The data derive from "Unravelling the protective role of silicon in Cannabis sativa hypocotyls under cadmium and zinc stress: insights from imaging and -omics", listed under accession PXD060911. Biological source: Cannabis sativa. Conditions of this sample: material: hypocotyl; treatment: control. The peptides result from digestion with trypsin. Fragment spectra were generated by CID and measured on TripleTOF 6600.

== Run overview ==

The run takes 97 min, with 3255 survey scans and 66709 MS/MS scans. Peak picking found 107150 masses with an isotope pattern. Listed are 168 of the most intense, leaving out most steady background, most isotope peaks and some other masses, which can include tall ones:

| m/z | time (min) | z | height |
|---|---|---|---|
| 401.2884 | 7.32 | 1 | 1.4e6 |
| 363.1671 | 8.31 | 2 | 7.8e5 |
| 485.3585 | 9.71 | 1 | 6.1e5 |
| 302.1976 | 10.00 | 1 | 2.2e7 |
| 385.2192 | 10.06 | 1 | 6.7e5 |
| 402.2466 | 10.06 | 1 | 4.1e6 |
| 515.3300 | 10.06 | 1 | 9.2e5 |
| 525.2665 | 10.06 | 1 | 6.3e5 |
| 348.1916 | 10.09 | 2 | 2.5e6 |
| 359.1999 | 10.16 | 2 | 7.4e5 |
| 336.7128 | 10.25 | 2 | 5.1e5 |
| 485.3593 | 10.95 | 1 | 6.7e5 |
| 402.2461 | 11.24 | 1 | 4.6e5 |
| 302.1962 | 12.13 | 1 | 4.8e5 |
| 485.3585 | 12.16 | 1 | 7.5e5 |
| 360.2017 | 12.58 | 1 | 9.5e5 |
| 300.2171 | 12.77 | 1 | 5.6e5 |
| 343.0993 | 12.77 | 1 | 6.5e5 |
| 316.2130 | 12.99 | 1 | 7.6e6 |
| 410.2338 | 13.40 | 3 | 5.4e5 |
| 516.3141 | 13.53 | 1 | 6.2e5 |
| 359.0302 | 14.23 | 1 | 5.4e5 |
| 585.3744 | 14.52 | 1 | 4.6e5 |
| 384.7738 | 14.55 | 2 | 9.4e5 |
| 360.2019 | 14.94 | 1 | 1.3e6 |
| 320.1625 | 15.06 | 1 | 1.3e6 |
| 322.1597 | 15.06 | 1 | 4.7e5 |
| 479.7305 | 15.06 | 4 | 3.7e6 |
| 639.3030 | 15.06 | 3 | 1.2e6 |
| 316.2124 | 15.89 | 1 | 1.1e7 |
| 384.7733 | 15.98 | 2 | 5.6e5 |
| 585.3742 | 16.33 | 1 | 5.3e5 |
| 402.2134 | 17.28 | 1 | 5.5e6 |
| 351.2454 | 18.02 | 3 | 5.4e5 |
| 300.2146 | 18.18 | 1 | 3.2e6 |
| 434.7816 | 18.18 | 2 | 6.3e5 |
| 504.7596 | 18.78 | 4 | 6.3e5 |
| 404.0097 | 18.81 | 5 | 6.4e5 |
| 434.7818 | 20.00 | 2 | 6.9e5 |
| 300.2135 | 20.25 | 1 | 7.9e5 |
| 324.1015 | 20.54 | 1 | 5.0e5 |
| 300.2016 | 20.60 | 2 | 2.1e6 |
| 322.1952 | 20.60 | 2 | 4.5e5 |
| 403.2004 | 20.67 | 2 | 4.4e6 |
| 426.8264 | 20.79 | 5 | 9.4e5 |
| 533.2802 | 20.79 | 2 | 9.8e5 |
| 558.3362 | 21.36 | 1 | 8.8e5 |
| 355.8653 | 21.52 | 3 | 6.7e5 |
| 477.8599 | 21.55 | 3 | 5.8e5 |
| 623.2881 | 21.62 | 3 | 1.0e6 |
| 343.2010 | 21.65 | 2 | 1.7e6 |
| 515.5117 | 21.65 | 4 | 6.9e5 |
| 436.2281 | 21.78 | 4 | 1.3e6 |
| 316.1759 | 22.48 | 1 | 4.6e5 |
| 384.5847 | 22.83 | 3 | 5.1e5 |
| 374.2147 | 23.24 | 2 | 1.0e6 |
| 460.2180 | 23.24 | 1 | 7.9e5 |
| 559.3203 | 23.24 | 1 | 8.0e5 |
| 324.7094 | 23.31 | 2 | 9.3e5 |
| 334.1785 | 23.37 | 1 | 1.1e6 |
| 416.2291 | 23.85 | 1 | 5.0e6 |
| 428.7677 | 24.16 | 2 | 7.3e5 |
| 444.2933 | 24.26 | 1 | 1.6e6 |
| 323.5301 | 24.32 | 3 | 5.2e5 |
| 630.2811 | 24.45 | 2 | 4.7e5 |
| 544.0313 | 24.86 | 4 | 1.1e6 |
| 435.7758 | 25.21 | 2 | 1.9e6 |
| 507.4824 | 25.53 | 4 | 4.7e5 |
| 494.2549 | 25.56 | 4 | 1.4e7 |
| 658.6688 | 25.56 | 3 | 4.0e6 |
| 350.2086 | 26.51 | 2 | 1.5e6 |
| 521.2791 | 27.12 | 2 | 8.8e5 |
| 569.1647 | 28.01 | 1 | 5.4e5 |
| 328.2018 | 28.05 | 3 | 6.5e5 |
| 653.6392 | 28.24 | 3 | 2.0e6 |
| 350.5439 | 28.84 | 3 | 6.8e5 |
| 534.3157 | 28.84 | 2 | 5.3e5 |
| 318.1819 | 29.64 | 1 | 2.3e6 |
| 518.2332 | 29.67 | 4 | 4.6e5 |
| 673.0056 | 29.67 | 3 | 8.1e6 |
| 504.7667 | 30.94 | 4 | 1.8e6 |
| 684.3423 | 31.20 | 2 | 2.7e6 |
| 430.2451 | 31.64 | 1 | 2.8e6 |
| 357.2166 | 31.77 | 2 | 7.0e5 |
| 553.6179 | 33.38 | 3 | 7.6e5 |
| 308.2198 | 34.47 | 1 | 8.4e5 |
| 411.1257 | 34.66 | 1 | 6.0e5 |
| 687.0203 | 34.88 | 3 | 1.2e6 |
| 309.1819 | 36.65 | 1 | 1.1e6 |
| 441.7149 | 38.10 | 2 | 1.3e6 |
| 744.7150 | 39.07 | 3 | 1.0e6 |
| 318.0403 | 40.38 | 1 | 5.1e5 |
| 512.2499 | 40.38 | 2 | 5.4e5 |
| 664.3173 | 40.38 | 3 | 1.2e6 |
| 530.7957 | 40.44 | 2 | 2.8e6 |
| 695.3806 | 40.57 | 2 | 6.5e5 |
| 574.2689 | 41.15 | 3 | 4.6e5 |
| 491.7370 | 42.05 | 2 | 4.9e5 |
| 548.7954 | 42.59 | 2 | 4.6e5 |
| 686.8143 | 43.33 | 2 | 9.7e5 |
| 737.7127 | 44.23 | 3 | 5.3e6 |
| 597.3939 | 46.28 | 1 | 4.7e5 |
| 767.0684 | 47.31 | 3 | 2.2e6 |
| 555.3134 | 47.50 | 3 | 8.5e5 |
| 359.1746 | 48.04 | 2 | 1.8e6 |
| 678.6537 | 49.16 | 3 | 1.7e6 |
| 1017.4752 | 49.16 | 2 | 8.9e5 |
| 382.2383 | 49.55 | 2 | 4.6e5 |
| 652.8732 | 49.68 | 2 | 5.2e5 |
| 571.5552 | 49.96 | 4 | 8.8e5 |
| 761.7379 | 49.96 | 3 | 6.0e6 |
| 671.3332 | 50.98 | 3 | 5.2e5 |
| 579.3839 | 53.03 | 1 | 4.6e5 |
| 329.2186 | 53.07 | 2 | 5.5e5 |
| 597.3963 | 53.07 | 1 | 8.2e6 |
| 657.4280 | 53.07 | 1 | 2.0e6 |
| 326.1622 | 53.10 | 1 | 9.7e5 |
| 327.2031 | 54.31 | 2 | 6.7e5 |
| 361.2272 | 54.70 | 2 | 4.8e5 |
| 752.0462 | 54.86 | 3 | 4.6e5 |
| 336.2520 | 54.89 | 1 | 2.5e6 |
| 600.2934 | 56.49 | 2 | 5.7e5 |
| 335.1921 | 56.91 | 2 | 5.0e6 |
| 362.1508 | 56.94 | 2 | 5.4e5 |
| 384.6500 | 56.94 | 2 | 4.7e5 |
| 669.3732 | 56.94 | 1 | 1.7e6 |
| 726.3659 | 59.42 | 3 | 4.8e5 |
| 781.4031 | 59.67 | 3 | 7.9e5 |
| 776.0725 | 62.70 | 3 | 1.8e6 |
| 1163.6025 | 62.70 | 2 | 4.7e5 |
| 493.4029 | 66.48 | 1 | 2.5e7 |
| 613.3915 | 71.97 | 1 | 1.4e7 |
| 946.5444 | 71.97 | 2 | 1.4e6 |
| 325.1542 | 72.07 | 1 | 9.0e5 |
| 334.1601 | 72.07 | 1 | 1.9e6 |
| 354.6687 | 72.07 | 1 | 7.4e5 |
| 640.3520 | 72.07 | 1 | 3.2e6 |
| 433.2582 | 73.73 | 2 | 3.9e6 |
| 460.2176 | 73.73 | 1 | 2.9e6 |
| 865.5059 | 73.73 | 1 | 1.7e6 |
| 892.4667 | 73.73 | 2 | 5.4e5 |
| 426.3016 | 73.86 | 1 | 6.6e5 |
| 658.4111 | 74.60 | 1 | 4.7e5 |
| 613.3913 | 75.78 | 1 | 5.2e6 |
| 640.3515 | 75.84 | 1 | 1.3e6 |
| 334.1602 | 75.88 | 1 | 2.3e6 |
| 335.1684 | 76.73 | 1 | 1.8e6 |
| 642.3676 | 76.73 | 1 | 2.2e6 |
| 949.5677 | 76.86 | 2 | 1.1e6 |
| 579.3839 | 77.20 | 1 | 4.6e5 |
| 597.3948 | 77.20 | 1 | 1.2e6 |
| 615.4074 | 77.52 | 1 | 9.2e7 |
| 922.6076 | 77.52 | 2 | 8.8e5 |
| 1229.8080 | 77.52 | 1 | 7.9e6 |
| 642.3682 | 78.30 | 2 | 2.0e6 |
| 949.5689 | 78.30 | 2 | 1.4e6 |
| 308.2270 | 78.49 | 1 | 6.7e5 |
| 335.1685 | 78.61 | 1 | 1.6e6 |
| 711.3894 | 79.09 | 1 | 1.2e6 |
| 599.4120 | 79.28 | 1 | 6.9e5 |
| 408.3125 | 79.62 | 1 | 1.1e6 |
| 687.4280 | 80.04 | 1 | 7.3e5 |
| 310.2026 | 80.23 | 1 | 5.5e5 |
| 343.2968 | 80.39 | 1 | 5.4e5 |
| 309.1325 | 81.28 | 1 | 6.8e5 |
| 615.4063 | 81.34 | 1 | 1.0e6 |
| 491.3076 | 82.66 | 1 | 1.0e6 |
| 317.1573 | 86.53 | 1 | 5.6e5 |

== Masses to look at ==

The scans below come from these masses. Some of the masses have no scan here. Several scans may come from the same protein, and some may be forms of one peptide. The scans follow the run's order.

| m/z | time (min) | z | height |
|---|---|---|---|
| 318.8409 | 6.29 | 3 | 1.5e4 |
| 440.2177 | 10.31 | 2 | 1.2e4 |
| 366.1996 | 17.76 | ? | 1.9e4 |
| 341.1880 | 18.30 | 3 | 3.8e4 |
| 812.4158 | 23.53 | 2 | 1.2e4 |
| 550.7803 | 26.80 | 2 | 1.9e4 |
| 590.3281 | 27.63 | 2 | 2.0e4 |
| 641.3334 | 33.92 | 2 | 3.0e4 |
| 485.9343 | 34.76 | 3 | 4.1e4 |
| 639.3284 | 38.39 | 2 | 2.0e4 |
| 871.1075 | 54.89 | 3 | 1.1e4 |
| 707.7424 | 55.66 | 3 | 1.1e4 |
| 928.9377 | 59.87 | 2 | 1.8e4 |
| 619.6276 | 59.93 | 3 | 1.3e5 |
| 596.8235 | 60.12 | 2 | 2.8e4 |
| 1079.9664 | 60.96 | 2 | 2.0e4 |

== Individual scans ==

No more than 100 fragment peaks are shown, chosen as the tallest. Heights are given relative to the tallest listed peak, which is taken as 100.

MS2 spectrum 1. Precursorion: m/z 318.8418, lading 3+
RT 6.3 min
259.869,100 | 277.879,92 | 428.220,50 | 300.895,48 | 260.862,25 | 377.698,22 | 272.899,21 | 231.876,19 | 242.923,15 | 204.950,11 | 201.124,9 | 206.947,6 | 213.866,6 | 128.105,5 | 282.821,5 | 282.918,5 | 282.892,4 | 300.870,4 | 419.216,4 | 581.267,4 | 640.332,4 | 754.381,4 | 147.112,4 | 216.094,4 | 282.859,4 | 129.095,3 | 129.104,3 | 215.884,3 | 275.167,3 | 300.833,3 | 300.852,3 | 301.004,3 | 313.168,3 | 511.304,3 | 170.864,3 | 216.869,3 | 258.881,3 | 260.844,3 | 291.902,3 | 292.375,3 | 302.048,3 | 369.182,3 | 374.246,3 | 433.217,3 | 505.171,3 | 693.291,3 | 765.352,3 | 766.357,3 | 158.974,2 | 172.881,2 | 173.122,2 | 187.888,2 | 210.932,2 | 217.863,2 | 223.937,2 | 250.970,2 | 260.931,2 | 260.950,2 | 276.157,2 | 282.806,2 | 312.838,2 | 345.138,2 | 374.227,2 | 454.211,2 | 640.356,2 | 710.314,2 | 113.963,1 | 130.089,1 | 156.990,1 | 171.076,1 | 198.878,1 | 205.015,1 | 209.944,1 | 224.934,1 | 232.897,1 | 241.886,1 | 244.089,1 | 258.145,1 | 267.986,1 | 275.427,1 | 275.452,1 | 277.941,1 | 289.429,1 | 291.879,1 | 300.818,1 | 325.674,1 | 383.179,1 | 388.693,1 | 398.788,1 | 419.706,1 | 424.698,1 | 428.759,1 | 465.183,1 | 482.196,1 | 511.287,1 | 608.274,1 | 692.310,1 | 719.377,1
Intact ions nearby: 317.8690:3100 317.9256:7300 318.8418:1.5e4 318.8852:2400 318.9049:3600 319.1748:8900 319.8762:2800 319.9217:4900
Top candidate: VTNEHVQK (very likely, 95%)
Matched peaks: 428.220 -> y7++, 377.698 -> y6++, 201.124 -> b2, 419.216 -> y7-H2O++, 581.267 -> b5, 640.332 -> y5, 754.381 -> y6, 147.112 -> y1, 275.167 -> y2, 313.168 -> p-NH3+++, 511.304 -> y4, 369.182 -> y6-NH3++, 374.246 -> y3, 312.838 -> p-H2O+++, 258.145 -> y2-NH3, 419.706 -> y7-NH3++

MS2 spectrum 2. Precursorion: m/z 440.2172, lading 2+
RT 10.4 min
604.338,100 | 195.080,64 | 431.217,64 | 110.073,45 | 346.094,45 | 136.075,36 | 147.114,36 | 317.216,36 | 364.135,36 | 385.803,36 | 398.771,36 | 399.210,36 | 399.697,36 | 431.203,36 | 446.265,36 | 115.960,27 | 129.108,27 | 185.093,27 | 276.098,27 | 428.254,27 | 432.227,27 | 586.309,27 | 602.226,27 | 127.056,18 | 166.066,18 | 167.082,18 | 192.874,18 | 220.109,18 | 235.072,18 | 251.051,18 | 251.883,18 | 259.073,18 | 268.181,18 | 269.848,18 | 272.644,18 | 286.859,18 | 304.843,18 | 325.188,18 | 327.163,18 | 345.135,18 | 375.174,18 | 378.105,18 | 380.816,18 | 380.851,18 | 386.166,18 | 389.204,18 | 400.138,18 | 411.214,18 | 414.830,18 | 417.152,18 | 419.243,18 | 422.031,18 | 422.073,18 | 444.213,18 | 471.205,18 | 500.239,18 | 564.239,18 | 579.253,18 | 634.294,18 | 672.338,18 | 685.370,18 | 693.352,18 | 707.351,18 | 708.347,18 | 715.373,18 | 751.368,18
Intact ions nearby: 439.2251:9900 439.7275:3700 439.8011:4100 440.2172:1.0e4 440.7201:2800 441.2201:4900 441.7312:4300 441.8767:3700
Top candidate: QM(ox)SAEGIK (likely, 65%)
Matched peaks: 604.338 -> y6, 431.217 -> p-H2O++, 147.114 -> y1, 317.216 -> y3, 446.265 -> y4, 276.098 -> b2, 428.254 -> y4-H2O, 586.309 -> y6-H2O, 602.226 -> b6-H2O, 259.073 -> b2-NH3, 417.152 -> b4-NH3, 751.368 -> y7

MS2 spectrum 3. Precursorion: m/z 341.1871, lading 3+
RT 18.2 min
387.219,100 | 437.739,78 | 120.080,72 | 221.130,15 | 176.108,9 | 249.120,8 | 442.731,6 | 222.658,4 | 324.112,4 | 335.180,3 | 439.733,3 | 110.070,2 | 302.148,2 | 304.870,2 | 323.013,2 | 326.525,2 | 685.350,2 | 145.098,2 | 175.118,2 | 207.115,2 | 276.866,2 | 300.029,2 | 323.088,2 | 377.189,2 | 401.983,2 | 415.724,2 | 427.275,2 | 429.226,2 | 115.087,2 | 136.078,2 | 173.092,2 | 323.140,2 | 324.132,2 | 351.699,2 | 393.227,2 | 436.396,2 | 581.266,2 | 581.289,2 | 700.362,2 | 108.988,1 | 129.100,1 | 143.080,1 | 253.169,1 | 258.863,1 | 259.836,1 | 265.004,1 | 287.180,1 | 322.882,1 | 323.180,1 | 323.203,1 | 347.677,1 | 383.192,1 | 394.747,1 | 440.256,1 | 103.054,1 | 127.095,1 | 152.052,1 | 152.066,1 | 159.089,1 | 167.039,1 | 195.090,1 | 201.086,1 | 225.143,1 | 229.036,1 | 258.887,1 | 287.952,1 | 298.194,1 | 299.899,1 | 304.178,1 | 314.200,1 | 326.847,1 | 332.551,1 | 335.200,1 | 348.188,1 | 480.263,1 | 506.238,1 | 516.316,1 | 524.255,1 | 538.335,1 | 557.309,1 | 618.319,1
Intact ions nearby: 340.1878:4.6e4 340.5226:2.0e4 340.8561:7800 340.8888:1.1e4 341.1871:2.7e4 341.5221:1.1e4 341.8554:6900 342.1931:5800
Top candidate: FTAEELRR (near certain, 98%)
Matched peaks: 387.219 -> y6++, 437.739 -> y7++, 120.080 -> immonium F, 221.130 -> a2, 249.120 -> b2, 222.658 -> y3++, 335.180 -> p-H2O+++, 302.148 -> b3-H2O, 685.350 -> y5-NH3, 145.098 -> internal TA-CO, 175.118 -> y1, 427.275 -> y3-NH3, 429.226 -> y7-NH3++, 173.092 -> internal TA, 351.699 -> y5++, 287.180 -> y4++, 201.086 -> internal AE, 314.200 -> y2-NH3

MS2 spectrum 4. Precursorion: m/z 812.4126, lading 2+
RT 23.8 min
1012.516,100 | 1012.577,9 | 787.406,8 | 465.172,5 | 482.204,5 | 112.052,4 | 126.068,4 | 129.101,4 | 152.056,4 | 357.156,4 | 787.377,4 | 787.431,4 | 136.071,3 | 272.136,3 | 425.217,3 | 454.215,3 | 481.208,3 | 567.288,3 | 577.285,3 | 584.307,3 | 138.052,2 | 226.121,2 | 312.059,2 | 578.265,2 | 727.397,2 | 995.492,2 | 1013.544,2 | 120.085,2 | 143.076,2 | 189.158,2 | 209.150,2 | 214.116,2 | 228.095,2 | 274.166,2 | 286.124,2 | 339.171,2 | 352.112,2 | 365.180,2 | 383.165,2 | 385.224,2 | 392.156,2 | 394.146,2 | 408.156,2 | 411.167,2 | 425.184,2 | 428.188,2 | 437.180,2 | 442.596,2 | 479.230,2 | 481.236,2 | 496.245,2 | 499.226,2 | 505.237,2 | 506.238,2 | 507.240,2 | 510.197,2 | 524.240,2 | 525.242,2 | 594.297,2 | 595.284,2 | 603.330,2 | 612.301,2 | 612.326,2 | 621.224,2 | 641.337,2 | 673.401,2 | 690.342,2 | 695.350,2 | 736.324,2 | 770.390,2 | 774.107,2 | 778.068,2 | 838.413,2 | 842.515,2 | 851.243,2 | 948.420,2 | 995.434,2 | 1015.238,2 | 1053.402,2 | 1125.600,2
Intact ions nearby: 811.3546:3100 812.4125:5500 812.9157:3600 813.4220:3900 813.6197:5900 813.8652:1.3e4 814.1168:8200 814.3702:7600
Top candidate: AAANNGIPQPSSNLNR (very likely, 90%)
Matched peaks: 1012.516 -> y9, 787.406 -> y7, 482.204 -> b6-NH3, 272.136 -> y2-NH3, 481.208 -> b6-H2O, 995.492 -> y9-NH3, 214.116 -> b3, 385.224 -> y3-NH3, 425.184 -> b5-NH3, 499.226 -> b6, 594.297 -> b7-H2O, 595.284 -> b7-NH3, 603.330 -> y5, 612.301 -> b7, 690.342 -> y6, 770.390 -> y7-NH3, 1125.600 -> y10

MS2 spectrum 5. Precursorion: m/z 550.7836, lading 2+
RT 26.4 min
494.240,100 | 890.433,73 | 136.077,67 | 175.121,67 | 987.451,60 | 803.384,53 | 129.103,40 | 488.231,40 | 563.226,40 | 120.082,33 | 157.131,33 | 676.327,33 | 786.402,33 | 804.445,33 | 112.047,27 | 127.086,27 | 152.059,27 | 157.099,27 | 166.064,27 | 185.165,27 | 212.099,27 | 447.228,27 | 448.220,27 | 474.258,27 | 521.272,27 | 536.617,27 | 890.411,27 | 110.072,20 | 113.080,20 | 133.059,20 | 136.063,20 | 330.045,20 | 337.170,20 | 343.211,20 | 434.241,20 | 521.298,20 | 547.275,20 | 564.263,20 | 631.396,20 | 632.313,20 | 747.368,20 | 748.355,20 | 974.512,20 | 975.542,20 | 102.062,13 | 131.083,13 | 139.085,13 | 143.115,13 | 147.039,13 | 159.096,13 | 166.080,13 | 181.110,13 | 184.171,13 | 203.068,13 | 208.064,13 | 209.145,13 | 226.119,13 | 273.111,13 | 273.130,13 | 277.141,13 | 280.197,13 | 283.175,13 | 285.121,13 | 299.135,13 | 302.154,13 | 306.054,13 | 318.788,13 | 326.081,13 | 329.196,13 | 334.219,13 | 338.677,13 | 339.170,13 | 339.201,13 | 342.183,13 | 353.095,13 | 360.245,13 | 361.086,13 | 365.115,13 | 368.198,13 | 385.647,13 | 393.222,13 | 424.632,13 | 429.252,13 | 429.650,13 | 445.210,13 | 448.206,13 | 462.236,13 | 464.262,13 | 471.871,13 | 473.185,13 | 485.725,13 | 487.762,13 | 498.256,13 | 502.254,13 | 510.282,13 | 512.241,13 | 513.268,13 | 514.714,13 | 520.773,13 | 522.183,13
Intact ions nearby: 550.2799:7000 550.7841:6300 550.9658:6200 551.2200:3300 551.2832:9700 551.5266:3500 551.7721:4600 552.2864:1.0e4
Top candidate: IPSAEEIADR (very likely, 90%)
Matched peaks: 494.240 -> y9++, 175.121 -> y1, 987.451 -> y9, 803.384 -> y7, 474.258 -> y4, 890.411 -> y8, 302.154 -> y5++, 485.725 -> y9-NH3++, 498.256 -> b5

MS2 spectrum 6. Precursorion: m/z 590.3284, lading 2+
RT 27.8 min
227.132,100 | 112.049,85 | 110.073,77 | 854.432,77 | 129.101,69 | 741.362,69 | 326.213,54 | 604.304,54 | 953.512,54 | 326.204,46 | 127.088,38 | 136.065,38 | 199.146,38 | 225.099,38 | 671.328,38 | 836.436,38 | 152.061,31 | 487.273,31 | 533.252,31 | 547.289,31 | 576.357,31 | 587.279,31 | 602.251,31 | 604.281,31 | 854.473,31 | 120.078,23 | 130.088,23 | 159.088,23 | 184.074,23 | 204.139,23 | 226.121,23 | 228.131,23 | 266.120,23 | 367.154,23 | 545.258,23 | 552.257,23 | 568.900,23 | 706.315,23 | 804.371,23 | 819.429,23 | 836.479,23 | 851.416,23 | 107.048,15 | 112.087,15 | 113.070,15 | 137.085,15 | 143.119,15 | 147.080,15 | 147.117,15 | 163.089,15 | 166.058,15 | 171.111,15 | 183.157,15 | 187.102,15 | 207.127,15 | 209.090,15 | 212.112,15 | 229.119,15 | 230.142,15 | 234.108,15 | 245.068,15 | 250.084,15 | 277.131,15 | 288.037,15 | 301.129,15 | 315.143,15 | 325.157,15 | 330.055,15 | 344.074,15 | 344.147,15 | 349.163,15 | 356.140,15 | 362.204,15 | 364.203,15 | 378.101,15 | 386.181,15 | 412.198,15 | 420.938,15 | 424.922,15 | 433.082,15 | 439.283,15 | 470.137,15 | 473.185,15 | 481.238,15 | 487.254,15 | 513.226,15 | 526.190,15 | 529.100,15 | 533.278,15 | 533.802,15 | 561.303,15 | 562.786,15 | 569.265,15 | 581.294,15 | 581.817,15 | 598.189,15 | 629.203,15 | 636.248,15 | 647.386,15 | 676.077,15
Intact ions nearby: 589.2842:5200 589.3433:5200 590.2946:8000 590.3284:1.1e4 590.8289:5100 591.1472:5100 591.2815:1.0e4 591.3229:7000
Top candidate: (ac)-ALVLHAGNTNK (near certain, 99%)
Matched peaks: 110.073 -> immonium H, 854.432 -> y8, 129.101 -> y1-H2O, 741.362 -> y7, 604.304 -> y6, 953.512 -> y9, 326.204 -> b3, 199.146 -> a2, 836.436 -> y8-H2O, 576.357 -> b5, 587.279 -> y6-NH3, 130.088 -> y1-NH3, 362.204 -> y3, 439.283 -> b4, 533.278 -> y5, 533.802 -> y10++, 581.817 -> p-NH3++, 647.386 -> b6

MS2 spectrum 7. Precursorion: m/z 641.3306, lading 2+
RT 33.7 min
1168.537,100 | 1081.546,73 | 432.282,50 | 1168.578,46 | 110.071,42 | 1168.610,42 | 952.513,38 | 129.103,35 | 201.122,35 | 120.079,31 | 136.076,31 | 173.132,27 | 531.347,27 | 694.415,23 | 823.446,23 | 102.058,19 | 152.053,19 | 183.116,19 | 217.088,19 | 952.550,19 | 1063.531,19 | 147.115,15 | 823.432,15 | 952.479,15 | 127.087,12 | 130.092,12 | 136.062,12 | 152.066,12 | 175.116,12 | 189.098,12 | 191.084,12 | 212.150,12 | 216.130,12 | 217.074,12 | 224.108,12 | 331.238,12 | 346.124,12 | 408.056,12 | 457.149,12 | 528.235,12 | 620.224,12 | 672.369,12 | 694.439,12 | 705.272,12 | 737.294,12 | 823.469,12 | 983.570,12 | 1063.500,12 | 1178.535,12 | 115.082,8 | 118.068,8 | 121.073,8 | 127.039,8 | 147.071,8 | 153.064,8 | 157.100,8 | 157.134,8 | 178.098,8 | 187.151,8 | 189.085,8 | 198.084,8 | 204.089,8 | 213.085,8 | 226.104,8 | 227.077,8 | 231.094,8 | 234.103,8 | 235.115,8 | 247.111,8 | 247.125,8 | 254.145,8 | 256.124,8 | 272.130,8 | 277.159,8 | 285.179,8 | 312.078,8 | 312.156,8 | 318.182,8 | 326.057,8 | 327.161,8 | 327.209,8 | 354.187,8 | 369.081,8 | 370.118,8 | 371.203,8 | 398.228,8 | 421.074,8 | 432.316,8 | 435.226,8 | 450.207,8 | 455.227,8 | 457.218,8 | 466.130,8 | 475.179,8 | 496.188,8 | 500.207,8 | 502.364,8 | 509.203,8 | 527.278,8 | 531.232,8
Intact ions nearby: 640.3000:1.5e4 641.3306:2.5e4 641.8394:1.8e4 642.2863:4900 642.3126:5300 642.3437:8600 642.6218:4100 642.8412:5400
Top candidate: ISEEEYVTAIK (near certain, 99%)
Matched peaks: 1081.546 -> y9, 432.282 -> y4, 1168.578 -> y10, 952.513 -> y8, 129.103 -> y1-H2O, 201.122 -> b2, 136.076 -> immonium Y, 173.132 -> a2, 531.347 -> y5, 694.415 -> y6, 823.446 -> y7, 183.116 -> b2-H2O, 1063.531 -> y9-H2O, 147.115 -> y1, 331.238 -> y3, 346.124 -> internal SEE, 312.156 -> b3-H2O, 435.226 -> internal YVTA

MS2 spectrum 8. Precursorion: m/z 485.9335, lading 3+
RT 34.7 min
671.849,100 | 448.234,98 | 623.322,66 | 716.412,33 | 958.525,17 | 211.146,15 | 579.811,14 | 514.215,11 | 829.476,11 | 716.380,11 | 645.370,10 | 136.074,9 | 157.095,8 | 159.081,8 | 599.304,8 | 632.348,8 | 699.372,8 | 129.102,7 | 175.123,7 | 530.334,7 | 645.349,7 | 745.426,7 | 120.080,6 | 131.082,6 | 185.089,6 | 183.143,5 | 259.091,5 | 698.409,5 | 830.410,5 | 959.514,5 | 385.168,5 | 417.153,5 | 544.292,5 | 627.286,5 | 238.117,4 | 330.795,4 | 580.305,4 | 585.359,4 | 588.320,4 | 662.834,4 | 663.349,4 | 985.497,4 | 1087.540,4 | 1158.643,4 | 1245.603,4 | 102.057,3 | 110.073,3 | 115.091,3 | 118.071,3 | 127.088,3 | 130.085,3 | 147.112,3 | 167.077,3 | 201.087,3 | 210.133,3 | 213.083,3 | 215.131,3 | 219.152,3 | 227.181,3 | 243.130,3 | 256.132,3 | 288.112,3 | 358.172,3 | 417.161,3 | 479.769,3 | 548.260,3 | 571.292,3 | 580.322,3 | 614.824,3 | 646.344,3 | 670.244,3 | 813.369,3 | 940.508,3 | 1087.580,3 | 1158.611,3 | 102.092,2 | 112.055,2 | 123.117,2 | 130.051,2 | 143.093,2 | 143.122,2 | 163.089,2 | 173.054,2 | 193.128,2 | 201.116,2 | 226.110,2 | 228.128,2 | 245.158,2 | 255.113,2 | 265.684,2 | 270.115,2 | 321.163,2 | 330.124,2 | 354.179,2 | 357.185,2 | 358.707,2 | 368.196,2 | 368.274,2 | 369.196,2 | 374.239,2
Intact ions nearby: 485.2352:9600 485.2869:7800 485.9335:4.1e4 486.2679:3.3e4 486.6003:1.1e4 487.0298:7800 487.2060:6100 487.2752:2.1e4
Compared with scan 5, the neutral mass is about 355.23 Da heavier. Shifted by that mass, divided by the ion's charge: that scan's y1 to 530.334 (y4 here), y4 to 829.476 (y7 here), y5++ to 479.769 (y8++ here), y7 to 1158.611 (y10 here), y9++ to 671.849 (y12++ here).
Top candidate: IPSAEEIADRINK (near certain, 99%)
Matched peaks: 671.849 -> y12++, 448.234 -> y12+++, 623.322 -> y11++, 716.412 -> y6, 958.525 -> y8, 211.146 -> b2, 579.811 -> y10++, 514.215 -> internal PSAEE, 829.476 -> y7, 645.370 -> y5, 599.304 -> a6, 699.372 -> y6-NH3, 129.102 -> y1-H2O, 530.334 -> y4, 131.082 -> y2++, 259.091 -> internal EE, 544.292 -> y9++, 627.286 -> b6, 662.834 -> y12-H2O++, 663.349 -> y12-NH3++, 130.085 -> y1-NH3, 147.112 -> y1, 201.087 -> internal AE, 417.161 -> internal SAEE, 479.769 -> y8++, 571.292 -> y10-NH3++, 614.824 -> y11-NH3++, 646.344 -> b12-H2O++, 940.508 -> y8-H2O, 1087.580 -> y9, 1158.611 -> y10, 358.707 -> y6++, 374.239 -> y3

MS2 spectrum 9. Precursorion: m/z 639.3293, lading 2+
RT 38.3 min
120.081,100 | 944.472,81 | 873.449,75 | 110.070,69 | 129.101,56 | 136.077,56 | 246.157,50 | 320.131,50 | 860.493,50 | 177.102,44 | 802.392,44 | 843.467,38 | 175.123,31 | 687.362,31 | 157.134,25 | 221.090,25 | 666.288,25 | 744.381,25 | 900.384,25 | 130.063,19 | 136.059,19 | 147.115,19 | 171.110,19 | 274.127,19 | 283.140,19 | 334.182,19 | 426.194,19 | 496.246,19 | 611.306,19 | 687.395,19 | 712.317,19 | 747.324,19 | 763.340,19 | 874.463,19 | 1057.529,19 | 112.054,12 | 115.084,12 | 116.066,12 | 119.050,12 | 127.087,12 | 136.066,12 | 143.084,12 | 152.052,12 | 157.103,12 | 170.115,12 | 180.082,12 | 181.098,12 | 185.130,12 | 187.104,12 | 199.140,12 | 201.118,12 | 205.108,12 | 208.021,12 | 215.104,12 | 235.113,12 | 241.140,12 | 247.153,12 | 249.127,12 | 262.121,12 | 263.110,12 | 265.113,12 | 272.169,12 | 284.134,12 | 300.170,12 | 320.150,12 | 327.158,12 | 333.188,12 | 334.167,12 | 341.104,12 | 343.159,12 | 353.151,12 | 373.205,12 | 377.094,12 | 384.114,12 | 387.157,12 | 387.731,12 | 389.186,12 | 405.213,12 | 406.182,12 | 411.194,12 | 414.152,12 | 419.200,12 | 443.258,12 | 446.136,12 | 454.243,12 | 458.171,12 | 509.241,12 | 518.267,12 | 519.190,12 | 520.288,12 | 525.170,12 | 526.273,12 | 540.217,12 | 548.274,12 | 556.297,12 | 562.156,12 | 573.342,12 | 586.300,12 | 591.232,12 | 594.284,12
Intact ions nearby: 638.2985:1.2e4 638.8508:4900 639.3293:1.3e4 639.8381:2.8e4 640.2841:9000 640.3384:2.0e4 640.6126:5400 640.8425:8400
Top candidate: YGLAADNVLDAR (near certain, 98%)
Matched peaks: 944.472 -> y9, 873.449 -> y8, 136.077 -> immonium Y, 246.157 -> y2, 802.392 -> y7, 221.090 -> b2, 334.182 -> b3, 405.213 -> b4, 520.288 -> y10-H2O++, 573.342 -> y5

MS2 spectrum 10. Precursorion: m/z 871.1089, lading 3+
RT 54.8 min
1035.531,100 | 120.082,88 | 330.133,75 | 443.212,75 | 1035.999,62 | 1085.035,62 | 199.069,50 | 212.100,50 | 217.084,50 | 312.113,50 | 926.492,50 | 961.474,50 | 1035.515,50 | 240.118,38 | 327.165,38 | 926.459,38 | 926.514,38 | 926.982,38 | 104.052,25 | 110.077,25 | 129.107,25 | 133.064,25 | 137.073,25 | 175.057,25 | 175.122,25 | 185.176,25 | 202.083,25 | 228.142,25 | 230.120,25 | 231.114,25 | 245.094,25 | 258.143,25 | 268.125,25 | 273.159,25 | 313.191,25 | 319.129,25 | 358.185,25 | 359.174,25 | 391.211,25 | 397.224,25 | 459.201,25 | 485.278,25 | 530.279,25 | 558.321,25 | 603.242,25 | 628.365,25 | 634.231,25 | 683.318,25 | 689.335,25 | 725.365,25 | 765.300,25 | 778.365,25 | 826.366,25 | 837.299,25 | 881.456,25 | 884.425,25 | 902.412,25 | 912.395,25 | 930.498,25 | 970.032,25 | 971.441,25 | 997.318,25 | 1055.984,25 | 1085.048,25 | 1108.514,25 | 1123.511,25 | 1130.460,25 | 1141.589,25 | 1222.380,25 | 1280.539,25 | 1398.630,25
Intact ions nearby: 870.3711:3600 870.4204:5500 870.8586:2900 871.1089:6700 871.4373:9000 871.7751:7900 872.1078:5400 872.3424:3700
Top candidate: (ac)-ASELVMSPQLEQIHGEIRDNFR (toss-up, 60%)
Matched peaks: 120.082 -> immonium F, 330.133 -> b3, 443.212 -> b4, 926.492 -> y15++, 961.474 -> y16-NH3++, 1035.515 -> y17++, 104.052 -> immonium M, 175.122 -> y1, 689.335 -> y5-H2O, 1085.048 -> y18++, 1141.589 -> y19++

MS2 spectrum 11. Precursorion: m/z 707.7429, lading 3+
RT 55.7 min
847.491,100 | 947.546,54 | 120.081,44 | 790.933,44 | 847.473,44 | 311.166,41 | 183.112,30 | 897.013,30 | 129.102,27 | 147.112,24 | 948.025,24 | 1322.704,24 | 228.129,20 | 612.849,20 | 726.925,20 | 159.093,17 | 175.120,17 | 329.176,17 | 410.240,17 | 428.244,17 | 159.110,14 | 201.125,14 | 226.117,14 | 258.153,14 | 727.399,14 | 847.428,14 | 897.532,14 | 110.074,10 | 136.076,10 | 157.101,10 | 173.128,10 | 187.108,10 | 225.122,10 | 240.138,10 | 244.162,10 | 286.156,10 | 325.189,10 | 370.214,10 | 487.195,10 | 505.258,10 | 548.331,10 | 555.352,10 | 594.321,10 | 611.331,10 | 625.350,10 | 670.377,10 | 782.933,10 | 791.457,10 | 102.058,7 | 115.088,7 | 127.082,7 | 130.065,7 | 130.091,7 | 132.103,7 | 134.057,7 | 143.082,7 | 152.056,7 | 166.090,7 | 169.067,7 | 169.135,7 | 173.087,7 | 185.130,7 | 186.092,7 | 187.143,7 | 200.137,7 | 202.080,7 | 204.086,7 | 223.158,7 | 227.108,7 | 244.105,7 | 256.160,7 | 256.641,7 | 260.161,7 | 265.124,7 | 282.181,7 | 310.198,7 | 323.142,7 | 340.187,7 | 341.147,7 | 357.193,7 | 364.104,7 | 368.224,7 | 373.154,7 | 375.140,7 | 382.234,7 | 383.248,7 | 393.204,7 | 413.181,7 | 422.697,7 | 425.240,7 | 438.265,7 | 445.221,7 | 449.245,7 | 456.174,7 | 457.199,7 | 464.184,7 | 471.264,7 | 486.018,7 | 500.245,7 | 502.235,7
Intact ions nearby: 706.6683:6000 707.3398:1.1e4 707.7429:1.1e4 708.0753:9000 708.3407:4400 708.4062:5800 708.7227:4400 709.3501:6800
Top candidate: AGVTVIQIDEAALREGLPLR (near certain, 99%)
Matched peaks: 847.491 -> y15++, 947.546 -> y17++, 790.933 -> y14++, 311.166 -> b4-H2O, 897.013 -> y16++, 1322.704 -> y12-NH3, 228.129 -> b3, 612.849 -> y11++, 726.925 -> y13++, 175.120 -> y1, 329.176 -> b4, 410.240 -> b5-H2O, 428.244 -> b5, 548.331 -> y10++, 555.352 -> y5, 670.377 -> y12++, 200.137 -> a3, 368.224 -> y3-NH3

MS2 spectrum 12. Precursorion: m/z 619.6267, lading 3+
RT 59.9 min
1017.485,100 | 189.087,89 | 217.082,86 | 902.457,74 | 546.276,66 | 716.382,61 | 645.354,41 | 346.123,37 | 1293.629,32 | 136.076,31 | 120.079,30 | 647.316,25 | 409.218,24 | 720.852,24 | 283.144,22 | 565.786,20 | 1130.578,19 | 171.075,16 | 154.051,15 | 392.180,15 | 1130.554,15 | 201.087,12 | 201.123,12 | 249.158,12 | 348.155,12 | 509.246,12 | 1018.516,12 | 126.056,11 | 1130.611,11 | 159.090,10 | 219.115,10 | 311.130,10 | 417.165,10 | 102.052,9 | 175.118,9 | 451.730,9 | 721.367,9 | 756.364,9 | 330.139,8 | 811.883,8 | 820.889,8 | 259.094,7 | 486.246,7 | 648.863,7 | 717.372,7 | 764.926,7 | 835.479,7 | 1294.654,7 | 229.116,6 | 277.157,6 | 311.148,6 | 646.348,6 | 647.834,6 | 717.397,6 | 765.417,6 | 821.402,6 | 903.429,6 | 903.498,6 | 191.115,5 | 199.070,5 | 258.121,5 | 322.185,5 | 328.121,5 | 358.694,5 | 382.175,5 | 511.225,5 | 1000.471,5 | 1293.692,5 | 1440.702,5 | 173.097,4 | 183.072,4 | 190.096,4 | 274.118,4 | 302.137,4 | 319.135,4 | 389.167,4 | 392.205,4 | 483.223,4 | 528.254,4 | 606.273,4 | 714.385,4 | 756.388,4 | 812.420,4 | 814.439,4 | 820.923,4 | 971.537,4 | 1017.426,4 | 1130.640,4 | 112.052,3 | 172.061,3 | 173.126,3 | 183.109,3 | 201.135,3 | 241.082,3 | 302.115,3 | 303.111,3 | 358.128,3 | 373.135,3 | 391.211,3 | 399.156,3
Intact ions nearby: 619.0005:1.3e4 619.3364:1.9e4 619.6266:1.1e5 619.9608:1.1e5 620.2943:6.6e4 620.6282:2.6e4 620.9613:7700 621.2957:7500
Top candidate: SEEAFYLDWAVHSFR (near certain, 99%)
Matched peaks: 1017.485 -> y8, 189.087 -> a2, 217.082 -> b2, 902.457 -> y7, 546.276 -> y4, 716.382 -> y6, 346.123 -> b3, 1293.629 -> y10, 136.076 -> immonium Y, 120.079 -> immonium F, 647.316 -> y10++, 409.218 -> y3, 720.852 -> y11++, 565.786 -> y9++, 1130.578 -> y9, 392.180 -> internal YLD, 201.087 -> internal EA, 201.123 -> internal LD-CO, 348.155 -> internal EAF, 509.246 -> y8++, 159.090 -> immonium W, 417.165 -> b4, 175.118 -> y1, 451.730 -> y7++, 756.364 -> y12++, 811.883 -> y13-H2O++, 820.889 -> y13++, 229.116 -> internal LD, 199.070 -> b2-H2O, 258.121 -> internal WA, 322.185 -> y2, 358.694 -> y6++, 382.175 -> internal AFY, 1000.471 -> y8-NH3, 1440.702 -> y11, 274.118 -> internal DW-CO, 389.167 -> a4, 302.115 -> internal DW, 391.211 -> y3-H2O

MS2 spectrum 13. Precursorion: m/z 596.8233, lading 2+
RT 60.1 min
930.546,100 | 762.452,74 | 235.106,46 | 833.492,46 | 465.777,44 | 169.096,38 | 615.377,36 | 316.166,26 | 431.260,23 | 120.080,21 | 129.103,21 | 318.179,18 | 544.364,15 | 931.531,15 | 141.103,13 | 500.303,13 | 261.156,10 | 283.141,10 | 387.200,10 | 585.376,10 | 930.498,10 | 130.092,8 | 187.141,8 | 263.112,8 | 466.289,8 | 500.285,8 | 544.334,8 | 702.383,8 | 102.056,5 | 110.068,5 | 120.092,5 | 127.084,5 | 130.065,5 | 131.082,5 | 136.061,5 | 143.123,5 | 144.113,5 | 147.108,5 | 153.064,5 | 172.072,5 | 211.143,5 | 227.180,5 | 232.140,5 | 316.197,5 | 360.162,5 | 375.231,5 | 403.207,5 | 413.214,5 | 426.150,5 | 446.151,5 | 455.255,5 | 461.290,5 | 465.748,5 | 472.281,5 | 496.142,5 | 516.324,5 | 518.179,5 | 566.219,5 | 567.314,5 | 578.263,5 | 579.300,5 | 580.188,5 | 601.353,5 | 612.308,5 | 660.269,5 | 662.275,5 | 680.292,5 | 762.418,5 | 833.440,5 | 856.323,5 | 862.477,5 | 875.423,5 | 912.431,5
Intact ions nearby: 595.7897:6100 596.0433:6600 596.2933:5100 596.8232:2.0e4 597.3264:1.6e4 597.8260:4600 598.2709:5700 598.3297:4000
Top candidate: DFPAFALLGNK (near certain, 99%)
Matched peaks: 930.546 -> y9, 762.452 -> y7, 235.106 -> a2, 833.492 -> y8, 465.777 -> y9++, 169.096 -> internal PA, 615.377 -> y6, 316.166 -> internal FPA, 431.260 -> y4, 120.080 -> immonium F, 129.103 -> y1-H2O, 318.179 -> y3, 141.103 -> internal PA-CO, 261.156 -> y2, 500.285 -> internal PAFAL, 172.072 -> internal GN, 360.162 -> b3, 578.263 -> b5

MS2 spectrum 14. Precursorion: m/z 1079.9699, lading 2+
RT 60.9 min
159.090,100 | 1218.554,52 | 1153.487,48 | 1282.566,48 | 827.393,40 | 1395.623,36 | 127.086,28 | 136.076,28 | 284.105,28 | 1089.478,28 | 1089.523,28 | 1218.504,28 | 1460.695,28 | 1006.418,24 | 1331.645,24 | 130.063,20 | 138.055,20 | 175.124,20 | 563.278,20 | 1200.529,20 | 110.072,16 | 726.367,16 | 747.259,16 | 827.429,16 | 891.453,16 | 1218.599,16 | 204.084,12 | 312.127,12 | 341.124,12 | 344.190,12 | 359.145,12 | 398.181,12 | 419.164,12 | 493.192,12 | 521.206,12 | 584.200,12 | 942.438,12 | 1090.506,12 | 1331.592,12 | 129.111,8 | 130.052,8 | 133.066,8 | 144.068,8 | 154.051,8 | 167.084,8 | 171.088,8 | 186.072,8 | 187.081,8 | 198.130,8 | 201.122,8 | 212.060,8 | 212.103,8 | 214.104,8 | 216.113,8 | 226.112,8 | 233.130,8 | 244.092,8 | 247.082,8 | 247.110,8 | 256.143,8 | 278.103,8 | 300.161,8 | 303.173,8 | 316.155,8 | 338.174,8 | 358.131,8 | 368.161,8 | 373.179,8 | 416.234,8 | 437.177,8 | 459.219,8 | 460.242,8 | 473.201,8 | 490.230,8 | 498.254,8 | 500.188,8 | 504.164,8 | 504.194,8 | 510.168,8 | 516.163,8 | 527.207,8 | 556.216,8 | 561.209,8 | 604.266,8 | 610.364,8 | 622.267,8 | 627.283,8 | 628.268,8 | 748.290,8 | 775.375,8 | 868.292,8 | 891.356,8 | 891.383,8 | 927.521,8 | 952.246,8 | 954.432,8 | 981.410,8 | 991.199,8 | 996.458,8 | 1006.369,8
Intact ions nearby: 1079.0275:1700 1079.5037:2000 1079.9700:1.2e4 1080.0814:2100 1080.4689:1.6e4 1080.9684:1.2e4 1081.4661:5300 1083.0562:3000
Top candidate: YGWNGGEIEFDTYFSM(ox)AR (likely, 70%)
Matched peaks: 159.090 -> immonium W, 1153.487 -> b10, 1282.566 -> y10, 827.393 -> y7-CH4SO, 1395.623 -> y11, 136.076 -> immonium Y, 1006.418 -> b9, 747.259 -> b7-NH3, 493.192 -> internal EFDT, 521.206 -> b4, 129.111 -> immonium R, 244.092 -> internal GGE, 358.131 -> internal NGGE, 504.194 -> b4-NH3, 527.207 -> internal FDTY, 561.209 -> b5-NH3, 627.283 -> y5, 891.383 -> y7

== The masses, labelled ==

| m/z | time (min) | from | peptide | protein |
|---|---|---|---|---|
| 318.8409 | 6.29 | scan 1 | VTNEHVQK | a variant or close relative of 5-methyltetrahydropteroyltriglutamate--homocysteine S-methyltransferase (A0A7J6FC53) |
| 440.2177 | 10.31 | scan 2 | QM(ox)SAEGIK (uncertain) | 5-methyltetrahydropteroyltriglutamate--homocysteine S-methyltransferase (A0A7J6FC53), if the peptide is right |
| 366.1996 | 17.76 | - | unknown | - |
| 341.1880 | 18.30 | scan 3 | FTAEELRR | Tr-type G domain-containing protein (A0A7J6DJV1) |
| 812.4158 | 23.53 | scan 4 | AAANNGIPQPSSNLNR | Peroxidase (A0A803QSK5) |
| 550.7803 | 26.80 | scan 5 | IPSAEEIADR | a variant or close relative of 5-methyltetrahydropteroyltriglutamate--homocysteine S-methyltransferase (A0A7J6FC53) |
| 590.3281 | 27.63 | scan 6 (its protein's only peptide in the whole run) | (ac)-ALVLHAGNTNK | Elongation factor 1-gamma (A0AB40E5P9) (rests on one peptide) |
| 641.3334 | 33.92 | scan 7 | ISEEEYVTAIK | 5-methyltetrahydropteroyltriglutamate--homocysteine S-methyltransferase (A0A7J6FC53) |
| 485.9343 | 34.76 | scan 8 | IPSAEEIADRINK | a variant or close relative of 5-methyltetrahydropteroyltriglutamate--homocysteine S-methyltransferase (A0A7J6FC53) |
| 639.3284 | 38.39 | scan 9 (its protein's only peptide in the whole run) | YGLAADNVLDAR | FAD-binding PCMH-type domain-containing protein (A0A7J6HSR2) (rests on one peptide) |
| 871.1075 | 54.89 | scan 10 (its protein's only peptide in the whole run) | (ac)-ASELVMSPQLEQIHGEIRDNFR (uncertain) | t-SNARE coiled-coil homology domain-containing protein (A0AB40EAQ6), if the peptide is right (rests on one peptide) |
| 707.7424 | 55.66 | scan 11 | AGVTVIQIDEAALREGLPLR | 5-methyltetrahydropteroyltriglutamate--homocysteine S-methyltransferase (A0A7J6FC53) |
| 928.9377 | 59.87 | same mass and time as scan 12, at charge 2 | SEEAFYLDWAVHSFR | 5-methyltetrahydropteroyltriglutamate--homocysteine S-methyltransferase (A0A7J6FC53) |
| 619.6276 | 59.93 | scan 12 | SEEAFYLDWAVHSFR | 5-methyltetrahydropteroyltriglutamate--homocysteine S-methyltransferase (A0A7J6FC53) |
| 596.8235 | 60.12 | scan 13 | DFPAFALLGNK | Subtilisin-like protease (A0A803NS30) |
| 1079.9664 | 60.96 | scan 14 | YGWNGGEIEFDTYFSM(ox)AR (uncertain) | 5-methyltetrahydropteroyltriglutamate--homocysteine S-methyltransferase (A0A7J6FC53), if the peptide is right |

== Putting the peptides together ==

- Scans 1, 5, 7, 8, 11 and 12: 6 peptides of 5-methyltetrahydropteroyltriglutamate--homocysteine S-methyltransferase (F8388_025887, A0A7J6FC53) or of its close relatives. Scans 2 and 14 may belong here too.